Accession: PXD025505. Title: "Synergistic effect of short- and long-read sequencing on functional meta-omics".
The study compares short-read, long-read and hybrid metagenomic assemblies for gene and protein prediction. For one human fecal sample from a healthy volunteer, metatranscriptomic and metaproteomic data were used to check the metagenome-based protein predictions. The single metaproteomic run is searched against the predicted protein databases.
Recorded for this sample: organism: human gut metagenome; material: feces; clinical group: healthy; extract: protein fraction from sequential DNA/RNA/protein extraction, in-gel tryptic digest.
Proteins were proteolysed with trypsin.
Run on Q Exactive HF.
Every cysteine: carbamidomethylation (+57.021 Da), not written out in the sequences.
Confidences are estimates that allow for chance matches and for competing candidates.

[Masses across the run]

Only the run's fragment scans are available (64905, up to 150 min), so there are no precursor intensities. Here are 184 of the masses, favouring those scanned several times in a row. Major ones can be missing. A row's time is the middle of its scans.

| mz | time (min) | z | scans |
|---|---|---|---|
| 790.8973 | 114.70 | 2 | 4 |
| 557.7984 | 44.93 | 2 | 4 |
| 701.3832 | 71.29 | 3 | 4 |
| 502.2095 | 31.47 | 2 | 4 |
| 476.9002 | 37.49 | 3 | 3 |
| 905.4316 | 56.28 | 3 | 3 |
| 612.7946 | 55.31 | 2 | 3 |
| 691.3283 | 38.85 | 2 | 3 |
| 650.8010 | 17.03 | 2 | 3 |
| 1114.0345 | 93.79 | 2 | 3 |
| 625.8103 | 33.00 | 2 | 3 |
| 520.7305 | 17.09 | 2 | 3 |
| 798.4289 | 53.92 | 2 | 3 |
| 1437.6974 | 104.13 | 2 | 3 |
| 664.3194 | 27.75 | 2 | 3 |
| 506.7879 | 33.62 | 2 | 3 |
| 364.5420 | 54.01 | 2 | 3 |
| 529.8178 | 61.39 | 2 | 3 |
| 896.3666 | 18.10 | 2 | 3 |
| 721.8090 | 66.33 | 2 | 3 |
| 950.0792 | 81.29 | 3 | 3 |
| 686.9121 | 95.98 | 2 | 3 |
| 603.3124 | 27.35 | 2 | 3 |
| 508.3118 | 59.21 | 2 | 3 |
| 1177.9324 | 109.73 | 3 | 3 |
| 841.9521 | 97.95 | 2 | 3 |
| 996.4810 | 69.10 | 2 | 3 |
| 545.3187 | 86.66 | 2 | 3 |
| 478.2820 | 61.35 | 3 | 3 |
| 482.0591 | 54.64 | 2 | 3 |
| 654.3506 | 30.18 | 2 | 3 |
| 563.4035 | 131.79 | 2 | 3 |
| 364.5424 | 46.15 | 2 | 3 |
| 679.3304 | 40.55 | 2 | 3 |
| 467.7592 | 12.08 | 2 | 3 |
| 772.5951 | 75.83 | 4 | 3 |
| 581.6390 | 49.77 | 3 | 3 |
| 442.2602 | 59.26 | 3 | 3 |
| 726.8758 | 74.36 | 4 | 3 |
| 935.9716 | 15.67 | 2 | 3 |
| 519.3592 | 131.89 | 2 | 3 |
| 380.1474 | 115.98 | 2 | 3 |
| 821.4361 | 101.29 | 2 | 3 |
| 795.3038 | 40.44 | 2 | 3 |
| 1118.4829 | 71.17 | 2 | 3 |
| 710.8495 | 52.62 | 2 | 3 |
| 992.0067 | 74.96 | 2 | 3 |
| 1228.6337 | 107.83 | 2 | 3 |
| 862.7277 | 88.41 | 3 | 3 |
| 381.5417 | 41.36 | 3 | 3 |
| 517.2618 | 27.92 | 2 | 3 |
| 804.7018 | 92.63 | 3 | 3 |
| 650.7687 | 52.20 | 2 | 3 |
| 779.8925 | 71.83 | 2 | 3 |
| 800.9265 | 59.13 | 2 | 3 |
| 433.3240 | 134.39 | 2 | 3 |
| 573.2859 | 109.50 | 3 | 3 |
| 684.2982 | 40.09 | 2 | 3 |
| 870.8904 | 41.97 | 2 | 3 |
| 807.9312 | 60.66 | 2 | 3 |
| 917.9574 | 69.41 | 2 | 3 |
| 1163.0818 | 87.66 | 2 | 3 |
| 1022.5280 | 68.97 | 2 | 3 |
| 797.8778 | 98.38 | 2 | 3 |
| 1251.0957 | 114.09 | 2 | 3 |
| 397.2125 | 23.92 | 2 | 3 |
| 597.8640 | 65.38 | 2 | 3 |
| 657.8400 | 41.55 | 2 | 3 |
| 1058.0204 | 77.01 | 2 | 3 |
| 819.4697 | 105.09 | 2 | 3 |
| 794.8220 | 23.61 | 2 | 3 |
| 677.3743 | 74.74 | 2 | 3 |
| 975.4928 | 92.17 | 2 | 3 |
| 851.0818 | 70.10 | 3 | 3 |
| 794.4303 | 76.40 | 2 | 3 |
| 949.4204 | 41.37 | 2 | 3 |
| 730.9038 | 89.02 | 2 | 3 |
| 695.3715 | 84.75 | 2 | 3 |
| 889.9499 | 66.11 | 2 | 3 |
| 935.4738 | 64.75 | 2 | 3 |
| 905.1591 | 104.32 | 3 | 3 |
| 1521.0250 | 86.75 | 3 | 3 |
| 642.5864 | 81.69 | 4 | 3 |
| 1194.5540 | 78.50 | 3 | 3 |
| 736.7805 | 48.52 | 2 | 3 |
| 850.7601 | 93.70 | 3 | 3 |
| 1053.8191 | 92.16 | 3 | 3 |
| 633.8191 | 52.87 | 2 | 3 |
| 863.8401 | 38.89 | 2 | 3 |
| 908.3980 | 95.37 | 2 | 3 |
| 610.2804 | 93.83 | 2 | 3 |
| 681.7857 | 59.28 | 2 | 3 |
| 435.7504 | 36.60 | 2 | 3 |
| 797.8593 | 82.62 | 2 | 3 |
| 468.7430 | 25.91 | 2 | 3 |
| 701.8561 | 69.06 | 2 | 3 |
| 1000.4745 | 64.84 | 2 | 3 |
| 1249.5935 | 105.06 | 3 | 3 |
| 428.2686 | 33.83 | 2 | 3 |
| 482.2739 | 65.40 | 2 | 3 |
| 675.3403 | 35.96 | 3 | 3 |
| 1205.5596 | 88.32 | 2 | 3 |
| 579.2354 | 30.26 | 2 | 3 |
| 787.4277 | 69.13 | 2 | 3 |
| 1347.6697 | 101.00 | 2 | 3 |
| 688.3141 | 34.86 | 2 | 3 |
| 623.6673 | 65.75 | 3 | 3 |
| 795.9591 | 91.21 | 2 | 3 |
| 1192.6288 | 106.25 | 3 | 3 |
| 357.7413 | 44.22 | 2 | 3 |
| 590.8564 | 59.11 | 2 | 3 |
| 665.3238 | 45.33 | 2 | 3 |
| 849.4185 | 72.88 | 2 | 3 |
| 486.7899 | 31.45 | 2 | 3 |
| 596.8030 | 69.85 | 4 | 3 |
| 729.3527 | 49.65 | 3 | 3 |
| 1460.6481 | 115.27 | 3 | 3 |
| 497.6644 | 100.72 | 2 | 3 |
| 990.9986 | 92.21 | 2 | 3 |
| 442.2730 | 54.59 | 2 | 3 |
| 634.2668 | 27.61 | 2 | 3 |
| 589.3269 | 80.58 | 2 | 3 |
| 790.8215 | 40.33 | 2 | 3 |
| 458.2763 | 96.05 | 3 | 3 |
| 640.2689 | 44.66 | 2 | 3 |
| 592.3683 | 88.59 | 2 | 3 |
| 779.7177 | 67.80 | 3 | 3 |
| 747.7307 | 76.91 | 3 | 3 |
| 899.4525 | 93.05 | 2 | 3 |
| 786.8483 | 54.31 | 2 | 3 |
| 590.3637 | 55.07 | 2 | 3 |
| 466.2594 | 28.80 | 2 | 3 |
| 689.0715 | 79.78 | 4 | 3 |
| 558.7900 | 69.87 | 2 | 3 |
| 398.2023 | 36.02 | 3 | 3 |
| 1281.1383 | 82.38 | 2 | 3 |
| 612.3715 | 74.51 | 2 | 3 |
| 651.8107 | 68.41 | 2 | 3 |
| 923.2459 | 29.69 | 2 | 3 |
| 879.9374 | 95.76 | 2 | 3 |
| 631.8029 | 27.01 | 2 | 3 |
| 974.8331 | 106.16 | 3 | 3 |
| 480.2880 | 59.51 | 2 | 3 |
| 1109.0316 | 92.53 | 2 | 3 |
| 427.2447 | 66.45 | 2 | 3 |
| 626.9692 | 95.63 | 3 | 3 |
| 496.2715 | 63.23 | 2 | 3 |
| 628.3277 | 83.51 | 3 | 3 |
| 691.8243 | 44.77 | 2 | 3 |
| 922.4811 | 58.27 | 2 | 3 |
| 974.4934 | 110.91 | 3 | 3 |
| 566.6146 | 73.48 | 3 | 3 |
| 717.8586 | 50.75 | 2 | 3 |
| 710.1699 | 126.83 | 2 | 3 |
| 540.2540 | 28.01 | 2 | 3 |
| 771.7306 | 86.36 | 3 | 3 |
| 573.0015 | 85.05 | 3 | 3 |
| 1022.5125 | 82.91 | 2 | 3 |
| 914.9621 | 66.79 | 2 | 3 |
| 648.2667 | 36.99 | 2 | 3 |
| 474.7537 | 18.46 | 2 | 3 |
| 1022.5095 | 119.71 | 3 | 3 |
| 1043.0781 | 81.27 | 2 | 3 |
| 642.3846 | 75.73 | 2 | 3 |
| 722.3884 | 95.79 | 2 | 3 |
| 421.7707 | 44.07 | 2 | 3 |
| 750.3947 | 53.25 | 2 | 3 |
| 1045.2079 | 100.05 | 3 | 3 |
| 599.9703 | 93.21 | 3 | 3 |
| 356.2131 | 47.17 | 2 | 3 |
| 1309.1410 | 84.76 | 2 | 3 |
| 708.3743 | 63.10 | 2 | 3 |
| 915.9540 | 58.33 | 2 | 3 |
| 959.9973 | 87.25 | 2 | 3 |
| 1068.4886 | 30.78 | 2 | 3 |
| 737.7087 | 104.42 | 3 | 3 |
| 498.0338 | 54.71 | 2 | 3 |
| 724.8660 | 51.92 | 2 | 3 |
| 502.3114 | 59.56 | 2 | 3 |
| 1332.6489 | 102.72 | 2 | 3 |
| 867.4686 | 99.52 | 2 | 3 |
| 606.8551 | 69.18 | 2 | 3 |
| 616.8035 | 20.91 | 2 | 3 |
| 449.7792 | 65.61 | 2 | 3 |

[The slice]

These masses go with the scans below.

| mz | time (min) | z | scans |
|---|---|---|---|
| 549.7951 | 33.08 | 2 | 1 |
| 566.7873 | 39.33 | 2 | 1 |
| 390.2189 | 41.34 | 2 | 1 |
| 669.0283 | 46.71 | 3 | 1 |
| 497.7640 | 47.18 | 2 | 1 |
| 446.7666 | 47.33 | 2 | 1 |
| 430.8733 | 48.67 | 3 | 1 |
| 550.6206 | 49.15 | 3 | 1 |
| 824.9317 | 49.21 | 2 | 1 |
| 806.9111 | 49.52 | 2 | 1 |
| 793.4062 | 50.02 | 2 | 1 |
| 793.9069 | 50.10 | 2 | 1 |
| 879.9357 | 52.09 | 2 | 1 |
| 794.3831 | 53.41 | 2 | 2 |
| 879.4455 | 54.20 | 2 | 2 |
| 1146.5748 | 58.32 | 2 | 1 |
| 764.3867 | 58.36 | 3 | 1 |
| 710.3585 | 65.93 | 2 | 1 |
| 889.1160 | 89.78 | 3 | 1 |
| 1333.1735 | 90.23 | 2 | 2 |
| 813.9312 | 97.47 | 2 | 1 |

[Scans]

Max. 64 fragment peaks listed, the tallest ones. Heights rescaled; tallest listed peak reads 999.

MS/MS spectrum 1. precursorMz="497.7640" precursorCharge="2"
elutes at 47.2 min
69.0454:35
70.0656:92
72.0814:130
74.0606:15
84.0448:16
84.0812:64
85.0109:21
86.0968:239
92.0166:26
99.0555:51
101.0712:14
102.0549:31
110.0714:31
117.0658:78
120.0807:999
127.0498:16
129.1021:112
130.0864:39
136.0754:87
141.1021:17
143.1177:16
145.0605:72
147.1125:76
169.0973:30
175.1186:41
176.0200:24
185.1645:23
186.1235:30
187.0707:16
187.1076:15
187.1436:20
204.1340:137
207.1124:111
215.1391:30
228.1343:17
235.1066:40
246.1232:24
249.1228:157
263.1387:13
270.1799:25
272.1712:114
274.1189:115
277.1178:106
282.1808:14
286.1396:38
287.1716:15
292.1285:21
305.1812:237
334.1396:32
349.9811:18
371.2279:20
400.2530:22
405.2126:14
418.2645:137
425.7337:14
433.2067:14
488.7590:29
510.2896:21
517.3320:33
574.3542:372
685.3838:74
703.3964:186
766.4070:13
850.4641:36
Fragment annotation: y1 147.11, y2 204.13, y3 305.18, y4 418.26, y5 517.33, y6 574.35, y7 703.40, y8 850.46, y8²⁺ 425.73, b2 145.06, b3 292.13, y1-H2O 129.10, y1-NH3 130.09, y2-H2O 186.12, y2-NH3 187.11, y3-H2O 287.17, y4-H2O 400.25, y7-H2O 685.38, b2-H2O 127.05, b3-H2O 274.12, a2 117.07, prec-H2O²⁺ 488.76, internal EG 187.07, internal LT-CO 187.14, internal SF-CO 207.11, internal LT 215.14, internal SF 235.11, internal FE-CO 249.12, internal GVL 270.18, internal FE 277.12, internal EGV 286.14, internal FEG 334.14, internal GVLT 371.23, internal FEGV 433.21, imm. V 72.08, imm. T 74.06, imm. E-H2O 84.04, imm. K-NH3 84.08, imm. L/I 86.10, imm. E 102.05, imm. F 120.08
Sequence: GSFEGVLTGK
Assignment confidence: 99%

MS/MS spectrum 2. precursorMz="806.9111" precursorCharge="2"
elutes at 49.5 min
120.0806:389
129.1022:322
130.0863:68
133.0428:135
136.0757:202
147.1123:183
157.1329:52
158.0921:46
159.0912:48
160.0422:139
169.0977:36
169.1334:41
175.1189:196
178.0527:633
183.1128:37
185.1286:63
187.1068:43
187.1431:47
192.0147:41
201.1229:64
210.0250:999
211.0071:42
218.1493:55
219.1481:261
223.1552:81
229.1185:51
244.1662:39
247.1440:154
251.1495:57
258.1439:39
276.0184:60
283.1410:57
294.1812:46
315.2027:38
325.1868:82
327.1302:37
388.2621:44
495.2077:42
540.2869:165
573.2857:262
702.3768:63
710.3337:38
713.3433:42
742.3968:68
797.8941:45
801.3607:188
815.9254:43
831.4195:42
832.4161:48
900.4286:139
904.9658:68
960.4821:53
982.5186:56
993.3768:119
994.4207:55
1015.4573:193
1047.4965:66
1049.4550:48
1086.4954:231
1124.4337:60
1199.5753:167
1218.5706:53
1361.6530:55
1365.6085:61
Fragment annotation: y1 175.12, y5 540.29, y7 801.36, y8 900.43, y9 1015.46, y10 1086.50, y11 1199.58, b2 185.13, y1-NH3 158.09, b4-H2O 325.19, a2 157.13, prec-H2O²⁺ 797.89, imm. C(cam) 133.04
Sequence: LAASAIADVCTPGNPR
Assignment confidence: 99%

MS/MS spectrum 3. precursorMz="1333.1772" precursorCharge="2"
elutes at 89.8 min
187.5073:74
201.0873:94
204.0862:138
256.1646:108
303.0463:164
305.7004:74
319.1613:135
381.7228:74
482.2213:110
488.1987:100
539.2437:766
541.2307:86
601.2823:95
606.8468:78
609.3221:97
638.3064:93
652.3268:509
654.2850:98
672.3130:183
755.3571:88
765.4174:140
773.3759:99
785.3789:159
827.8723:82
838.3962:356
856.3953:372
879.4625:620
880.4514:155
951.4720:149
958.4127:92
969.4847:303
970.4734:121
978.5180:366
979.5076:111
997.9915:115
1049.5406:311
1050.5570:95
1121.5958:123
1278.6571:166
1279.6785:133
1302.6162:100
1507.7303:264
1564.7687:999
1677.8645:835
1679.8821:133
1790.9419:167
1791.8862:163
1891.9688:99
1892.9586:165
Fragment annotation: y3 319.16, y4 482.22, y5 539.24, y6 652.33, y7 765.42, y8 879.46, y9 978.52, y13 1278.66, y16 1507.73, y17 1564.77, y18 1677.86, y19 1790.94, y20 1891.97, b3 256.16, b6 601.28, b7 672.31, b8 773.38, b8-H2O 755.36, b9-H2O 856.40, b10-H2O 969.48, internal AE 201.09, y20 13C 1892.96
Sequence: ALAETDATTIIGGGDSAAAVNILGYGDK as its M+1 isotope
Assignment confidence: 99%

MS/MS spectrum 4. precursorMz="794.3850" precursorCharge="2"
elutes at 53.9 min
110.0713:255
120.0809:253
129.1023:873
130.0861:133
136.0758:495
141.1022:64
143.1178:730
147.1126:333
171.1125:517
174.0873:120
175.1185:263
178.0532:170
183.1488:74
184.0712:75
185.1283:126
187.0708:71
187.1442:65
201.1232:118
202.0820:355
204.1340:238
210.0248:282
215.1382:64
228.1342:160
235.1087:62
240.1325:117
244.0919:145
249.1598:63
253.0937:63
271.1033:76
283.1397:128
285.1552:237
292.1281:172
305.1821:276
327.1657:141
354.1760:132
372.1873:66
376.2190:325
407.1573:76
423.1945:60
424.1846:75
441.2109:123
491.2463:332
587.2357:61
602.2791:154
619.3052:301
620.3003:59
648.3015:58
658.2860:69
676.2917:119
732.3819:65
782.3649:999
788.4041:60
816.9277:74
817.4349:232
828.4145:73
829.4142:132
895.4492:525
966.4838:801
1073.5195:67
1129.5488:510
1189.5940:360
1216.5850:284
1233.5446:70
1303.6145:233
Fragment annotation: none made
Sequence: no peptide assigned

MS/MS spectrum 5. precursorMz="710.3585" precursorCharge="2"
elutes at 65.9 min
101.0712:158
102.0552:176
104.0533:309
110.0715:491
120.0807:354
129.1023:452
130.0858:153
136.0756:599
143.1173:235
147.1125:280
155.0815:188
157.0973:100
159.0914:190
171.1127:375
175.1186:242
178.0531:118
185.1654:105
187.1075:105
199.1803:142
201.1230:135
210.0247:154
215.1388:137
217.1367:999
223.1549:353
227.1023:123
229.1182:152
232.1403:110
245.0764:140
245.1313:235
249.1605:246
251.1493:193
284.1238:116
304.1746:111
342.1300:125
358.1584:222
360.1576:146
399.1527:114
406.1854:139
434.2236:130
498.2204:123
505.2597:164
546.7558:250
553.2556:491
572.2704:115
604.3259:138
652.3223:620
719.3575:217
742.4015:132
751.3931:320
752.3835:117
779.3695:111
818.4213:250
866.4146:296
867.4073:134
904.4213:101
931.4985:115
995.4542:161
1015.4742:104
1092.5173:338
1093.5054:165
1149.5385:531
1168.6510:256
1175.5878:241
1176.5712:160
Fragment annotation: y1 147.11, y4 434.22, y5 505.26, y6 604.33, y7 719.36, y8 818.42, y9 931.50, y11 1175.59, b2 245.13, b3 360.16, y1-H2O 129.10, y1-NH3 130.09, a2 217.14, internal IDE 358.16, imm. E 102.06, imm. M 104.05
Sequence: MIDELVDVASAEK
Assignment confidence: 99%

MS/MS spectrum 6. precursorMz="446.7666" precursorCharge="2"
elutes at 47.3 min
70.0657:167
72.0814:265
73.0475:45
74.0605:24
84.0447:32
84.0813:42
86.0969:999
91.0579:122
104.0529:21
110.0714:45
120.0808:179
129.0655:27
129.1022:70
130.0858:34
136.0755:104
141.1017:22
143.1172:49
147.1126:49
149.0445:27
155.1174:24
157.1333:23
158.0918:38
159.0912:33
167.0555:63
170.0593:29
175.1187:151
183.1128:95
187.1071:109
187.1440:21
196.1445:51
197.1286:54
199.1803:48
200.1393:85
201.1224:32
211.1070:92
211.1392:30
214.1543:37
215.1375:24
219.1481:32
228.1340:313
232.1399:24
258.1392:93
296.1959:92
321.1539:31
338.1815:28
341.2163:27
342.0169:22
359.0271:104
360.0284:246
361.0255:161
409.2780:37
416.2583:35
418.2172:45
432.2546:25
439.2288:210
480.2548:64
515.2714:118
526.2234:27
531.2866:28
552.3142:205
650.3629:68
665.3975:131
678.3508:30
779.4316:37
Fragment annotation: y1 175.12, y2 338.18, y3 439.23, y4 552.31, y5 665.40, b2 228.13, b3 341.22, y1-NH3 158.09, y2-NH3 321.15, b2-NH3 211.11, a2 200.14, internal IT-CO 187.14, internal IT-H2O 197.13, internal IT 215.14, imm. T 74.06, imm. L/I 86.10, imm. Y 136.08
Sequence: LNIITYR
Assignment confidence: 99%

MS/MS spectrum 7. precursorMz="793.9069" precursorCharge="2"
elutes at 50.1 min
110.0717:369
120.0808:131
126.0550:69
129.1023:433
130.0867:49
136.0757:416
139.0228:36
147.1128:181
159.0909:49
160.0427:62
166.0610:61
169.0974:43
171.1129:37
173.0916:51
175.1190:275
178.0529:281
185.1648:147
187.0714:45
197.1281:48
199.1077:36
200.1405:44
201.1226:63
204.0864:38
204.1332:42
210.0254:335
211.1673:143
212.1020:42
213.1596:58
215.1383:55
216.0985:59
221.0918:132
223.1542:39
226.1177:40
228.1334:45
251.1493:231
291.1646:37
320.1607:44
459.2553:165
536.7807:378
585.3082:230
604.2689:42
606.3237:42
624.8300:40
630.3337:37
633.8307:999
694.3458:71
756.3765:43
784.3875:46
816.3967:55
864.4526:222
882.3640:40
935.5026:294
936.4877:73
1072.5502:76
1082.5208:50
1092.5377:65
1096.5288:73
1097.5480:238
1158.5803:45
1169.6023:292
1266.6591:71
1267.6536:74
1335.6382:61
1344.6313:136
Fragment annotation: y1 175.12, y6 694.35, y8 864.45, y9 935.50, y10 1072.55, y10²⁺ 536.78, y11 1169.60, y11²⁺ 585.31, y12 1266.66, y12²⁺ 633.83, b2 221.09, b3 320.16, y12-H2O²⁺ 624.83, internal GL 171.11, internal VP 197.13, imm. H 110.07, imm. Y 136.08, y12 13C 1267.65
Sequence: YGVPPHAGLAYGLDR as its M+1 isotope
Assignment confidence: 99%

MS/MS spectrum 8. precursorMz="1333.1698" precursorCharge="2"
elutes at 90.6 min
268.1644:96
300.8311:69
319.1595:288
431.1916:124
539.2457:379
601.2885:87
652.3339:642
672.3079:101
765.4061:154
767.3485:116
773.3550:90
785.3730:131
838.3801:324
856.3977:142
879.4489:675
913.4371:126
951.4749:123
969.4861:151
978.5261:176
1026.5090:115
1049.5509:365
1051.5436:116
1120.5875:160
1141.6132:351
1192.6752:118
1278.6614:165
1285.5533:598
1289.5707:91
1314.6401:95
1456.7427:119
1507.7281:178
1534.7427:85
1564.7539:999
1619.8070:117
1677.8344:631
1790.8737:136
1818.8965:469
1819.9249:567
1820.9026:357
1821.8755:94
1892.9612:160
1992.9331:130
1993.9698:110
Fragment annotation: y3 319.16, y5 539.25, y6 652.33, y7 765.41, y8 879.45, y9 978.53, y10 1049.55, y11 1120.59, y13 1278.66, y16 1507.73, y17 1564.75, y18 1677.83, b6 601.29, b7 672.31, b8 773.36, b9-H2O 856.40, b10-H2O 969.49
Sequence: ALAETDATTIIGGGDSAAAVNILGYGDK as its M+1 isotope
Assignment confidence: 99%

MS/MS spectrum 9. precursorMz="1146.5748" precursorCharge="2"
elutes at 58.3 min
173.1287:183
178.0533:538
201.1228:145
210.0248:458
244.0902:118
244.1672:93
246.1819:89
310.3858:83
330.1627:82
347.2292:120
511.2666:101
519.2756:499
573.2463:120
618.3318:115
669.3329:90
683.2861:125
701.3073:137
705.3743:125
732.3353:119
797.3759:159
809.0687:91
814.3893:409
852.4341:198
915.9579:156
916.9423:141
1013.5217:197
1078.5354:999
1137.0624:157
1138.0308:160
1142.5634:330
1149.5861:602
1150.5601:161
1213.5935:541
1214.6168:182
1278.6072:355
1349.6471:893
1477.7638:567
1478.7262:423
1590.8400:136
Fragment annotation: y2 246.18, y3 347.23, y5 519.28, y7 705.37, y8 852.43, y10 1078.54, y11 1149.59, y12 1278.61, y13 1349.65, y14 1477.76, y15 1590.84, b2 201.12, b3 330.16, b5 573.25, b6 701.31, b7 814.39, b9 1013.52, b10 1142.56, b11 1213.59, y17-NH3²⁺ 915.96, b6-H2O 683.29, b7-NH3 797.38, a2 173.13, prec-H2O²⁺ 1137.06, internal EN 244.09
Sequence: SIENEQLKAEAPEFSVGDTVK as its M+1 isotope
Assignment confidence: 99%

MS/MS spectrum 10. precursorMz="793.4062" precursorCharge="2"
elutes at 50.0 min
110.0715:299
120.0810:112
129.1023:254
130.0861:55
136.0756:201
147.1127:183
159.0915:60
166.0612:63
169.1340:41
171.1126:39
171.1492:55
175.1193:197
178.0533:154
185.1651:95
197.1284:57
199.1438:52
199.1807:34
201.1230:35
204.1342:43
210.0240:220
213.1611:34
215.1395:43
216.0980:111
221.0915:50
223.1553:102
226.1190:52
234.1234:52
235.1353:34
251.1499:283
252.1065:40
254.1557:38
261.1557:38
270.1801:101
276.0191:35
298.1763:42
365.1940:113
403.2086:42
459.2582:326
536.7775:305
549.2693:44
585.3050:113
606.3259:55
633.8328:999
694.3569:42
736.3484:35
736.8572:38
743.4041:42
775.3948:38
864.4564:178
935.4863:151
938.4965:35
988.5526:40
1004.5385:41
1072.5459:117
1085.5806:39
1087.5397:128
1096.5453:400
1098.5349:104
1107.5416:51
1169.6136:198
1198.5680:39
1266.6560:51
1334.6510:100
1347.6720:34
Fragment annotation: y1 175.12, y6 694.36, y8 864.46, y9 935.49, y10 1072.55, y10²⁺ 536.78, y11 1169.61, y11²⁺ 585.31, y12 1266.66, y12²⁺ 633.83, b2 221.09, internal VP-CO 169.13, internal GL 171.11, internal VP 197.13, internal PPHA 403.21, imm. H 110.07, imm. Y 136.08
Sequence: YGVPPHAGLAYGLDR
Assignment confidence: 99%

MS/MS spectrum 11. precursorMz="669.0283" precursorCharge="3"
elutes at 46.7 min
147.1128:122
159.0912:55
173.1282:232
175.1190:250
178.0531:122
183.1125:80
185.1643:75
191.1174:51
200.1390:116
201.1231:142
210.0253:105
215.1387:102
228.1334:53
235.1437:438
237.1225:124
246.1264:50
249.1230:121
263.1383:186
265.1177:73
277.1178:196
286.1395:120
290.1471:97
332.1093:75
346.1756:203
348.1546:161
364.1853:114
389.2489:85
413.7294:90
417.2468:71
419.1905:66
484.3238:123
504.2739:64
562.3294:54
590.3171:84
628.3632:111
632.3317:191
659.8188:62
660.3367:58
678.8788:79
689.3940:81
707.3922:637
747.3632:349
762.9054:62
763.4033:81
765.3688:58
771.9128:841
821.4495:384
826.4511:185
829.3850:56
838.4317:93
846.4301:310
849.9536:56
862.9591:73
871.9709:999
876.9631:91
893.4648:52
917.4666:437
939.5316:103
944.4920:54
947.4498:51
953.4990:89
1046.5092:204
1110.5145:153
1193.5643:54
Fragment annotation: y1 175.12, y4 484.32, y12²⁺ 628.36, y13²⁺ 678.88, y14²⁺ 707.39, y15²⁺ 771.91, y16²⁺ 821.45, y17²⁺ 871.97, y18²⁺ 953.50, b2 263.14, b3 364.19, y15-H2O²⁺ 762.91, y15-NH3²⁺ 763.40, y17-H2O²⁺ 862.96, y18-H2O²⁺ 944.49, b3-H2O 346.18, a2 235.14, internal TV-CO 173.13, internal TV-H2O 183.11, internal TV 201.12, internal AVG 228.13, internal YT-CO 237.12, internal YT 265.12, internal VEG 286.14
Sequence: VYTVEGTSATAVGREPIVR
Assignment confidence: 99%

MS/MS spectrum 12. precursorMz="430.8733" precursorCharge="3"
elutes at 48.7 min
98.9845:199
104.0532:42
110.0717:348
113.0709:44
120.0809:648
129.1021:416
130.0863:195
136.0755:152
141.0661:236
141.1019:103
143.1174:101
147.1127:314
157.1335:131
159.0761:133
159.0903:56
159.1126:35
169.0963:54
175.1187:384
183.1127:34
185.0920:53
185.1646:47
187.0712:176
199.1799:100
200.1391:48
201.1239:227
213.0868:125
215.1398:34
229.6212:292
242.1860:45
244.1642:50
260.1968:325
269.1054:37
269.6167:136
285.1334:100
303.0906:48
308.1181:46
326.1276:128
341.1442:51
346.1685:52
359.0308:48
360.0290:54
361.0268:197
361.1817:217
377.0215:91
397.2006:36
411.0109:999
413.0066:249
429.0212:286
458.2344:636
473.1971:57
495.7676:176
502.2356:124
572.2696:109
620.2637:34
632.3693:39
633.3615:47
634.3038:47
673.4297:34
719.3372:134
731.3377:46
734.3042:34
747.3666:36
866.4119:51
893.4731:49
Fragment annotation: y1 175.12, y3 361.18, y4 458.23, y4²⁺ 229.62, y7 866.41, y8²⁺ 502.24, b5 572.27, b6 719.34, a2 129.10, internal GMH 326.13, internal GMHF 473.20, imm. M 104.05, imm. H 110.07, imm. F 120.08
Sequence: VGMHFFNPADR
Assignment confidence: 99%

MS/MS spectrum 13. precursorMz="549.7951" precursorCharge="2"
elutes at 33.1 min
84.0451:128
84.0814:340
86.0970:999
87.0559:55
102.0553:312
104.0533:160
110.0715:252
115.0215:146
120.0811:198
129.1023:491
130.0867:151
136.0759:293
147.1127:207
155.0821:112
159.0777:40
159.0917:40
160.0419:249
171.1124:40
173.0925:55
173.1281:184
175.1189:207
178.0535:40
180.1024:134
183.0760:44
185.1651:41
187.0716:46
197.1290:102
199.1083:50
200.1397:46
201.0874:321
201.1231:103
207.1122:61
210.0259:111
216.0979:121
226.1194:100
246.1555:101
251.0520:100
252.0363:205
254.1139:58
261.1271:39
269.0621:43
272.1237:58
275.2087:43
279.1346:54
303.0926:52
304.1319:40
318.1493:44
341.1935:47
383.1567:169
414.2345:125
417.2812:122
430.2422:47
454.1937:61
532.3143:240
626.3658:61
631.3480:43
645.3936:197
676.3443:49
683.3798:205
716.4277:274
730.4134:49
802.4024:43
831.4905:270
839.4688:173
Fragment annotation: y1 147.11, y2 275.21, y4 417.28, y5 532.31, y6 645.39, y7 716.43, b2 183.08, b3 254.11, b4 383.16, b5 454.19, y1-H2O 129.10, y1-NH3 130.09, y8-H2O²⁺ 414.23, a1 84.05, a2 155.08, a3 226.12, internal AAE 272.12, imm. K-NH3 84.08, imm. L/I 86.10, imm. E 102.06
Sequence: [Gln->pyro-Glu]-QAAEALDAAKK
Assignment confidence: 99%

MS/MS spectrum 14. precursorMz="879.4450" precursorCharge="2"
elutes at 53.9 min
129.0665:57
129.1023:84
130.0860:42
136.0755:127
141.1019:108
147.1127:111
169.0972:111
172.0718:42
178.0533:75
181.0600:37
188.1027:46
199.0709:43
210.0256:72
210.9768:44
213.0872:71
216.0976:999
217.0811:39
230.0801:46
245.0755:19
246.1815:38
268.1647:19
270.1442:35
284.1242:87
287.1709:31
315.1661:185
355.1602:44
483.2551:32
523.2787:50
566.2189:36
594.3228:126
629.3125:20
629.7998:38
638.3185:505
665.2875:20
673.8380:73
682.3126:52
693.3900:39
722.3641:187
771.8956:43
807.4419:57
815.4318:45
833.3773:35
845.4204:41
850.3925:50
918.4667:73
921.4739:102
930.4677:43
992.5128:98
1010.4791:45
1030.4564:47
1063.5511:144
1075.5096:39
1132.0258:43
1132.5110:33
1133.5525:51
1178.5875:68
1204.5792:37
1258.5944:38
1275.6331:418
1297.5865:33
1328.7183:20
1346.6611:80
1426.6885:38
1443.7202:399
Fragment annotation: y1 147.11, y2 246.18, y5 594.32, y6 693.39, y7 807.44, y8 921.47, y9 992.51, y10 1063.55, y11 1178.59, y12 1275.63, y12²⁺ 638.32, y13 1346.66, y13²⁺ 673.84, y14 1443.72, y14²⁺ 722.36, y15²⁺ 771.90, b2 216.10, b3 315.17, b5 483.26, y1-H2O 129.10, y1-NH3 130.09, y12-NH3 1258.59, y12-H2O²⁺ 629.31, y12-NH3²⁺ 629.80, y14-NH3 1426.69, b2-NH3 199.07, a2 188.10, a3 287.17, internal PA-CO 141.10, internal PA 169.10, internal PD 213.09, internal VPA 268.16, internal APD 284.12, internal APDA 355.16, imm. Y 136.08
Sequence: TNVPAPDAANNVANYVK
Assignment confidence: 99%

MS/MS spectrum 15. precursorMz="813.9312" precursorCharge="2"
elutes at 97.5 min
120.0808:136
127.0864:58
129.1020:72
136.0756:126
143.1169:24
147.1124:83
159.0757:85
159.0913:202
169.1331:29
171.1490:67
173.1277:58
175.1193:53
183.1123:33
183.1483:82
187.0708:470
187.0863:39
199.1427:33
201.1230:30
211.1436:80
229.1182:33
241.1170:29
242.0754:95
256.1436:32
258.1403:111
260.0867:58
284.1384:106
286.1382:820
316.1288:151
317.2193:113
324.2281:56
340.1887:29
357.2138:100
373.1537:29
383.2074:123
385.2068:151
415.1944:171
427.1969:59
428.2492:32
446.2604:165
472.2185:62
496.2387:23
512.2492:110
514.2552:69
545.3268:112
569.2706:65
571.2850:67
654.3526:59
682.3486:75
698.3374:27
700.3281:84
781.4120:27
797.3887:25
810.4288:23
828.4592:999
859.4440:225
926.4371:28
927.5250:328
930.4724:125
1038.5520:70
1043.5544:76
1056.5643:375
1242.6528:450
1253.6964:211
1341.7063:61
Fragment annotation: y1 147.11, y3 317.22, y4 446.26, y5 545.33, y7 828.46, y8 927.53, y9 1056.56, y10 1242.65, y11 1341.71, b2 187.07, b3 286.14, b4 385.21, b5 571.29, b6 700.33, y1-H2O 129.10, y4-H2O 428.25, y9-H2O 1038.55, a2 159.08, a3 258.14, a4 357.21, internal VV-CO 171.15, internal VV 199.14, internal EV-CO 201.12, internal EV 229.12, internal PW-CO 256.14, internal PW 284.14, internal WE 316.13, internal VPW 383.21, internal VWE 415.19, internal WVEG 472.22, internal WEVP 512.25, internal PWVEG 569.27, internal PWVEGL 682.35, imm. W 159.09
Sequence: GEVVWEVPWVEGLK
Assignment confidence: 99%

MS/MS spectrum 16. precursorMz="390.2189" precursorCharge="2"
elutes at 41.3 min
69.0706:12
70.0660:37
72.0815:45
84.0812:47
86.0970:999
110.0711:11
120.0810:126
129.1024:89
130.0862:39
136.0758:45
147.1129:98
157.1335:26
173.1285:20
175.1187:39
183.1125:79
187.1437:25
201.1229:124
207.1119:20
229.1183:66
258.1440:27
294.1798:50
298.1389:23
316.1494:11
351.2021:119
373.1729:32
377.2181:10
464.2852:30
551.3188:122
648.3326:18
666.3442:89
Fragment annotation: y1 147.11, y2 294.18, y3 351.20, y4 464.29, y5 551.32, y6 666.34, b2 229.12, b3 316.15, y1-H2O 129.10, y1-NH3 130.09, y6-H2O 648.33, b3-H2O 298.14, a2 201.12, internal SLG 258.14, internal DSLG 373.17, imm. K-NH3 84.08, imm. L/I 86.10, imm. F 120.08
Sequence: LDSLGFK
Assignment confidence: 99%

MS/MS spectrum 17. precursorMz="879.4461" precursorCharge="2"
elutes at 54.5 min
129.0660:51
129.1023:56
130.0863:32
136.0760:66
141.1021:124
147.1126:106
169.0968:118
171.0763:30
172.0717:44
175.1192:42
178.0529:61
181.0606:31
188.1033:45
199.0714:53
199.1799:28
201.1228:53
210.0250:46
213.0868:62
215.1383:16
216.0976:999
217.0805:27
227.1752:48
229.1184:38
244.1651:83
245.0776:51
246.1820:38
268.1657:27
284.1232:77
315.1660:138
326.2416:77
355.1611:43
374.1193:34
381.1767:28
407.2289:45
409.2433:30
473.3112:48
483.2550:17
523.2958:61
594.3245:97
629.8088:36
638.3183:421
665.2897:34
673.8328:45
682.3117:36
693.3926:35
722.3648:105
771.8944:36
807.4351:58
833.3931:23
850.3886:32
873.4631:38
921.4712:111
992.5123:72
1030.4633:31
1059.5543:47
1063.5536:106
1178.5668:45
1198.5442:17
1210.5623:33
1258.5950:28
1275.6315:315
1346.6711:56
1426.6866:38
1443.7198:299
The same precursor as scan 14. Shared peaks include that scan's y11, y12, y12²⁺, y13, y13²⁺, y14, y14²⁺ and y15²⁺.
Fragment annotation: y1 147.11, y2 246.18, y3 409.24, y5 594.32, y6 693.39, y7 807.44, y8 921.47, y9 992.51, y10 1063.55, y11 1178.57, y12 1275.63, y12²⁺ 638.32, y13 1346.67, y13²⁺ 673.83, y14 1443.72, y14²⁺ 722.36, y15²⁺ 771.89, b2 216.10, b3 315.17, b5 483.26, y1-H2O 129.10, y1-NH3 130.09, y12-NH3 1258.60, y12-NH3²⁺ 629.81, y14-NH3 1426.69, b2-NH3 199.07, a2 188.10, internal PA-CO 141.10, internal PA 169.10, internal PD 213.09, internal VPA 268.17, internal APD 284.12, internal APDA 355.16, internal PAPD 381.18, imm. Y 136.08
Sequence: TNVPAPDAANNVANYVK
Assignment confidence: 99%

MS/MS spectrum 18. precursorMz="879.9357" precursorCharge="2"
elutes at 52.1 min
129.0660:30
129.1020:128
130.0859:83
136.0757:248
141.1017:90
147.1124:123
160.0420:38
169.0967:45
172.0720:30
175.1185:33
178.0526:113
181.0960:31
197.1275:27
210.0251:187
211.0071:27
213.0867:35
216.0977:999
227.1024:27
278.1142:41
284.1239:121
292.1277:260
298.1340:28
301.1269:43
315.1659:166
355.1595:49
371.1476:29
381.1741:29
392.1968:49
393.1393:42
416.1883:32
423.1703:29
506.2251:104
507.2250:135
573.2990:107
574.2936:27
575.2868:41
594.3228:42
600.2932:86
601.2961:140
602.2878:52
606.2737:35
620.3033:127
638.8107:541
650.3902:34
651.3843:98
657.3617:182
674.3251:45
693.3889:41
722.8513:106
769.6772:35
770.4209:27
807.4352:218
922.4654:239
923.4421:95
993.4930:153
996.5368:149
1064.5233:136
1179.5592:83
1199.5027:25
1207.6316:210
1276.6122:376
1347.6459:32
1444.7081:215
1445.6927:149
Against scan 17, this peptide measures about 0.98 Da heavier. Shared peaks include scan 17's b2, b3, y1, y5, y6 and y7. Moved by the same mass: scan 17's y8 to 922.47, y9 to 993.49, y10 to 1064.52, y11 to 1179.56, y12 to 1276.61.
Fragment annotation: y1 147.11, y5 594.32, y6 693.39, y7 807.44, y8 922.47, y9 993.49, y10 1064.52, y11 1179.56, y12 1276.61, y12²⁺ 638.81, y13 1347.65, y13²⁺ 674.33, y14 1444.71, y14²⁺ 722.85, b2 216.10, b3 315.17, y1-H2O 129.10, y1-NH3 130.09, b3-NH3 298.13, internal PA-CO 141.10, internal PA 169.10, internal VP 197.13, internal PD 213.09, internal NY 278.11, internal APD 284.12, internal APDA 355.16, internal PAPD 381.17, imm. Y 136.08
Sequence: TNVPAPDAAN[Deamidated]NVANYVK
Assignment confidence: 95%
Next best: TNVPAPDAANN[Deamidated]VANYVK (5%)

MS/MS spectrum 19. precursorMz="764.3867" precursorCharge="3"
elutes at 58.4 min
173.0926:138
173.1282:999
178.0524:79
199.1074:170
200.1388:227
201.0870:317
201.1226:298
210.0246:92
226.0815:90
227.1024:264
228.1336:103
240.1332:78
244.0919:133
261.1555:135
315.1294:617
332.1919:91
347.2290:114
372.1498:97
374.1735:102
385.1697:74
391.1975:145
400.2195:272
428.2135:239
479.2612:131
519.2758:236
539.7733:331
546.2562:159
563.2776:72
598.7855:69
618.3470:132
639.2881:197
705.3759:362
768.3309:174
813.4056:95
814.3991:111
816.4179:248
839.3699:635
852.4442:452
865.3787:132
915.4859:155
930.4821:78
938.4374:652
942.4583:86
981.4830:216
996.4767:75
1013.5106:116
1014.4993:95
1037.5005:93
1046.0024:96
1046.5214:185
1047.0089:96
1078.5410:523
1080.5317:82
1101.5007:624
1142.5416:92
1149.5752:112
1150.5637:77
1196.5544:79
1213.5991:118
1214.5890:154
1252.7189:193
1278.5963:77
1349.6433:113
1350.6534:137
Fragment annotation: y3 347.23, y5 519.28, y6 618.35, y7 705.38, y8 852.44, y9 981.48, y10 1078.54, y10²⁺ 539.77, y11 1149.58, y12 1278.60, y13 1349.64, y19²⁺ 1046.00, b2 201.12, b7 814.40, b9 1013.51, b11 1213.60, y19-NH3²⁺ 1037.50, b10-NH3²⁺ 563.28, b11-NH3²⁺ 598.79, a2 173.13, internal NEQ 372.15, internal FSVG 391.20, internal KAEA 400.22, y13 13C 1350.65
Sequence: SIENEQLKAEAPEFSVGDTVK
Assignment confidence: 99%

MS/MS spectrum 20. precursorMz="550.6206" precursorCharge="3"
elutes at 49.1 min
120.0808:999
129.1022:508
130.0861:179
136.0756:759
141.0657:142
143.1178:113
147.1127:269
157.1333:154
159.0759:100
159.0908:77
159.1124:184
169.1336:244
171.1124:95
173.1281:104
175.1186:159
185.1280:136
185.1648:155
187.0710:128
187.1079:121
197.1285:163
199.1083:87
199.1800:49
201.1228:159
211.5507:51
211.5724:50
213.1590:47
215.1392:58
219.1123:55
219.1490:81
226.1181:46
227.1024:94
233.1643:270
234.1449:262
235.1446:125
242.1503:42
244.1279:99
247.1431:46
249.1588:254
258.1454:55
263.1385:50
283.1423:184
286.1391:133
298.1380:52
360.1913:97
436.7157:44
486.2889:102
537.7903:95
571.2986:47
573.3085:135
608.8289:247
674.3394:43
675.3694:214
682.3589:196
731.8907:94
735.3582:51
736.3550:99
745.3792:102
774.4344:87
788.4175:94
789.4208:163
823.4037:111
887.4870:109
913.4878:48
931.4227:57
Fragment annotation: y1 147.11, y2 234.14, y7 675.37, y8 774.43, y11²⁺ 537.79, y12²⁺ 573.31, y13²⁺ 608.83, y14²⁺ 682.36, y15²⁺ 731.89, y16²⁺ 789.42, b2 187.07, b3 286.14, y1-H2O 129.10, y1-NH3 130.09, y4-NH3²⁺ 187.11, a2 159.08, a3 258.15, internal GVS-H2O 226.12, internal GVS 244.13, imm. F 120.08
Sequence: ADVFAAGDKVDVAGVSK as its M+1 isotope
Assignment confidence: 99%

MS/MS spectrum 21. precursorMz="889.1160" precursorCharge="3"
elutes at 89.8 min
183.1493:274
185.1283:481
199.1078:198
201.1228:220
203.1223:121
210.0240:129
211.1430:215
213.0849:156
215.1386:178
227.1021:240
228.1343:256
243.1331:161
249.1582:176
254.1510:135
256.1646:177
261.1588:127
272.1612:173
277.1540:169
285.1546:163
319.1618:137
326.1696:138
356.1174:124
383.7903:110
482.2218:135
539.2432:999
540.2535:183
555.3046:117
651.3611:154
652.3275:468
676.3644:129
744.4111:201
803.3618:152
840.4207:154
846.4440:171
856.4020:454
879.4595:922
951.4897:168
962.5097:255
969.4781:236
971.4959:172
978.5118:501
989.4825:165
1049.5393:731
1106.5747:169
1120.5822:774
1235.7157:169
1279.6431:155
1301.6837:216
Fragment annotation: y3 319.16, y4 482.22, y5 539.24, y6 652.33, y8 879.46, y9 978.51, y11 1120.58, b2 185.13, b3 256.16, b9-H2O 856.40, b10-H2O 969.48, internal TI 215.14, internal NI 228.13, internal AVN 285.15
Sequence: ALAETDATTIIGGGDSAAAVNILGYGDK as its M+1 isotope
Assignment confidence: 90%

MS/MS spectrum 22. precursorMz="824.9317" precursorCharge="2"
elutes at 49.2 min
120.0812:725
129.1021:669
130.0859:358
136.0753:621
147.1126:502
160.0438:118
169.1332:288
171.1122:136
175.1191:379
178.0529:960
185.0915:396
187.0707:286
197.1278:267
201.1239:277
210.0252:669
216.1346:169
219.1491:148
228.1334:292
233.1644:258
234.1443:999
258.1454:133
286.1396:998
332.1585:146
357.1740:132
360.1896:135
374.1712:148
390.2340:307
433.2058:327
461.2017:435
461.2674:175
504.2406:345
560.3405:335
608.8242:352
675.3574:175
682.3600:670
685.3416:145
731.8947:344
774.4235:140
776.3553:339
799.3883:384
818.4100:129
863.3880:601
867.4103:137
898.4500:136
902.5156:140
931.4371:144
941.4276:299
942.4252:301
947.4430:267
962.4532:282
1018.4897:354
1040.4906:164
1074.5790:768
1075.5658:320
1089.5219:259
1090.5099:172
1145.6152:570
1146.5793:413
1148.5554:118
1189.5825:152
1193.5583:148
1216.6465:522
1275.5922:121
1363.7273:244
Fragment annotation: y1 147.11, y2 234.14, y4 390.23, y5 461.27, y6 560.34, y7 675.36, y8 774.42, y9 902.52, y11 1074.58, y12 1145.62, y13 1216.65, y13²⁺ 608.82, y14 1363.73, y14²⁺ 682.36, y15²⁺ 731.89, b2 187.07, b3 286.14, b4 433.21, b5 504.24, b11 1089.52, y1-H2O 129.10, y1-NH3 130.09, y2-H2O 216.13, a3 258.15, internal VA 171.11, internal VAG 228.13, imm. F 120.08
Sequence: ADVFAAGDKVDVAGVSK
Assignment confidence: 99%

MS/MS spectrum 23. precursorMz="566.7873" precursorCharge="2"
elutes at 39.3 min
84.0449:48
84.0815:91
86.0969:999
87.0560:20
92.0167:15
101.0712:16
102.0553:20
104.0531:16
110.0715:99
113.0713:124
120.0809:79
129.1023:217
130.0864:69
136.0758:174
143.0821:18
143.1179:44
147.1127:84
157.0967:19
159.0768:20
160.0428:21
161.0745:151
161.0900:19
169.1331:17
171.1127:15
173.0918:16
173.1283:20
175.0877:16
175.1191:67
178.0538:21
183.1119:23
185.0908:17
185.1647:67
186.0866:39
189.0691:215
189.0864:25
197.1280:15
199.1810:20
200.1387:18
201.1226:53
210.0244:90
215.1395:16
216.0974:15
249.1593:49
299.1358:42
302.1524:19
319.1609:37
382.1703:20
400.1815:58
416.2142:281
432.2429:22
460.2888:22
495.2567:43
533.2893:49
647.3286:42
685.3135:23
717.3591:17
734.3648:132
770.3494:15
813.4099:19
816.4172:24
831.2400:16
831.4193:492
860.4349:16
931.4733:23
Fragment annotation: y1 147.11, y3 319.16, y4 432.24, y5 533.29, y6 647.33, y7 734.36, y8 831.42, y8²⁺ 416.21, b2 189.07, b3 302.15, y1-H2O 129.10, y1-NH3 130.09, y8-H2O 813.41, a2 161.07, internal IG-CO 143.12, internal PS-CO 157.10, internal IG 171.11, internal PS 185.09, internal TI-H2O 197.13, internal TI 215.14, internal NT 216.10, internal PSN 299.14, internal PSNT 400.18, imm. K-NH3 84.08, imm. L/I 86.10, imm. N 87.06, imm. M 104.05
Sequence: GMIPSNTIGDK
Assignment confidence: 99%

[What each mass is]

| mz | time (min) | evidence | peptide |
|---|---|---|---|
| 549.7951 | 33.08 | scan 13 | [Gln->pyro-Glu]-QAAEALDAAKK |
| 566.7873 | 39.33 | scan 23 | GMIPSNTIGDK |
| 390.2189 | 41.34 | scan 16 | LDSLGFK |
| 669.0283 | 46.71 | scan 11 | VYTVEGTSATAVGREPIVR |
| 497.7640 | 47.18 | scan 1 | GSFEGVLTGK |
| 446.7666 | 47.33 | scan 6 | LNIITYR |
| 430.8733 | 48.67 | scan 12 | VGMHFFNPADR |
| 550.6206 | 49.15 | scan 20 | ADVFAAGDKVDVAGVSK as its M+1 isotope |
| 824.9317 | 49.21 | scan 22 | ADVFAAGDKVDVAGVSK |
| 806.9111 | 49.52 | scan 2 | LAASAIADVCTPGNPR |
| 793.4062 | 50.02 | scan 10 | YGVPPHAGLAYGLDR |
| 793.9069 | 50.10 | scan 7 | YGVPPHAGLAYGLDR as its M+1 isotope |
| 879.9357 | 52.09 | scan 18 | TNVPAPDAAN[Deamidated]NVANYVK (site uncertain) |
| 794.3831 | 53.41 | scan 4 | not assigned |
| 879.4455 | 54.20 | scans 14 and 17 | TNVPAPDAANNVANYVK |
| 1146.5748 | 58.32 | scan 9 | SIENEQLKAEAPEFSVGDTVK as its M+1 isotope |
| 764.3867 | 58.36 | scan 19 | SIENEQLKAEAPEFSVGDTVK |
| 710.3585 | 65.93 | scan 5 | MIDELVDVASAEK |
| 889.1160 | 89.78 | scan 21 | ALAETDATTIIGGGDSAAAVNILGYGDK as its M+1 isotope |
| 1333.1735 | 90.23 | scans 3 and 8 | ALAETDATTIIGGGDSAAAVNILGYGDK as its M+1 isotope |
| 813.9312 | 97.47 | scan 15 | GEVVWEVPWVEGLK |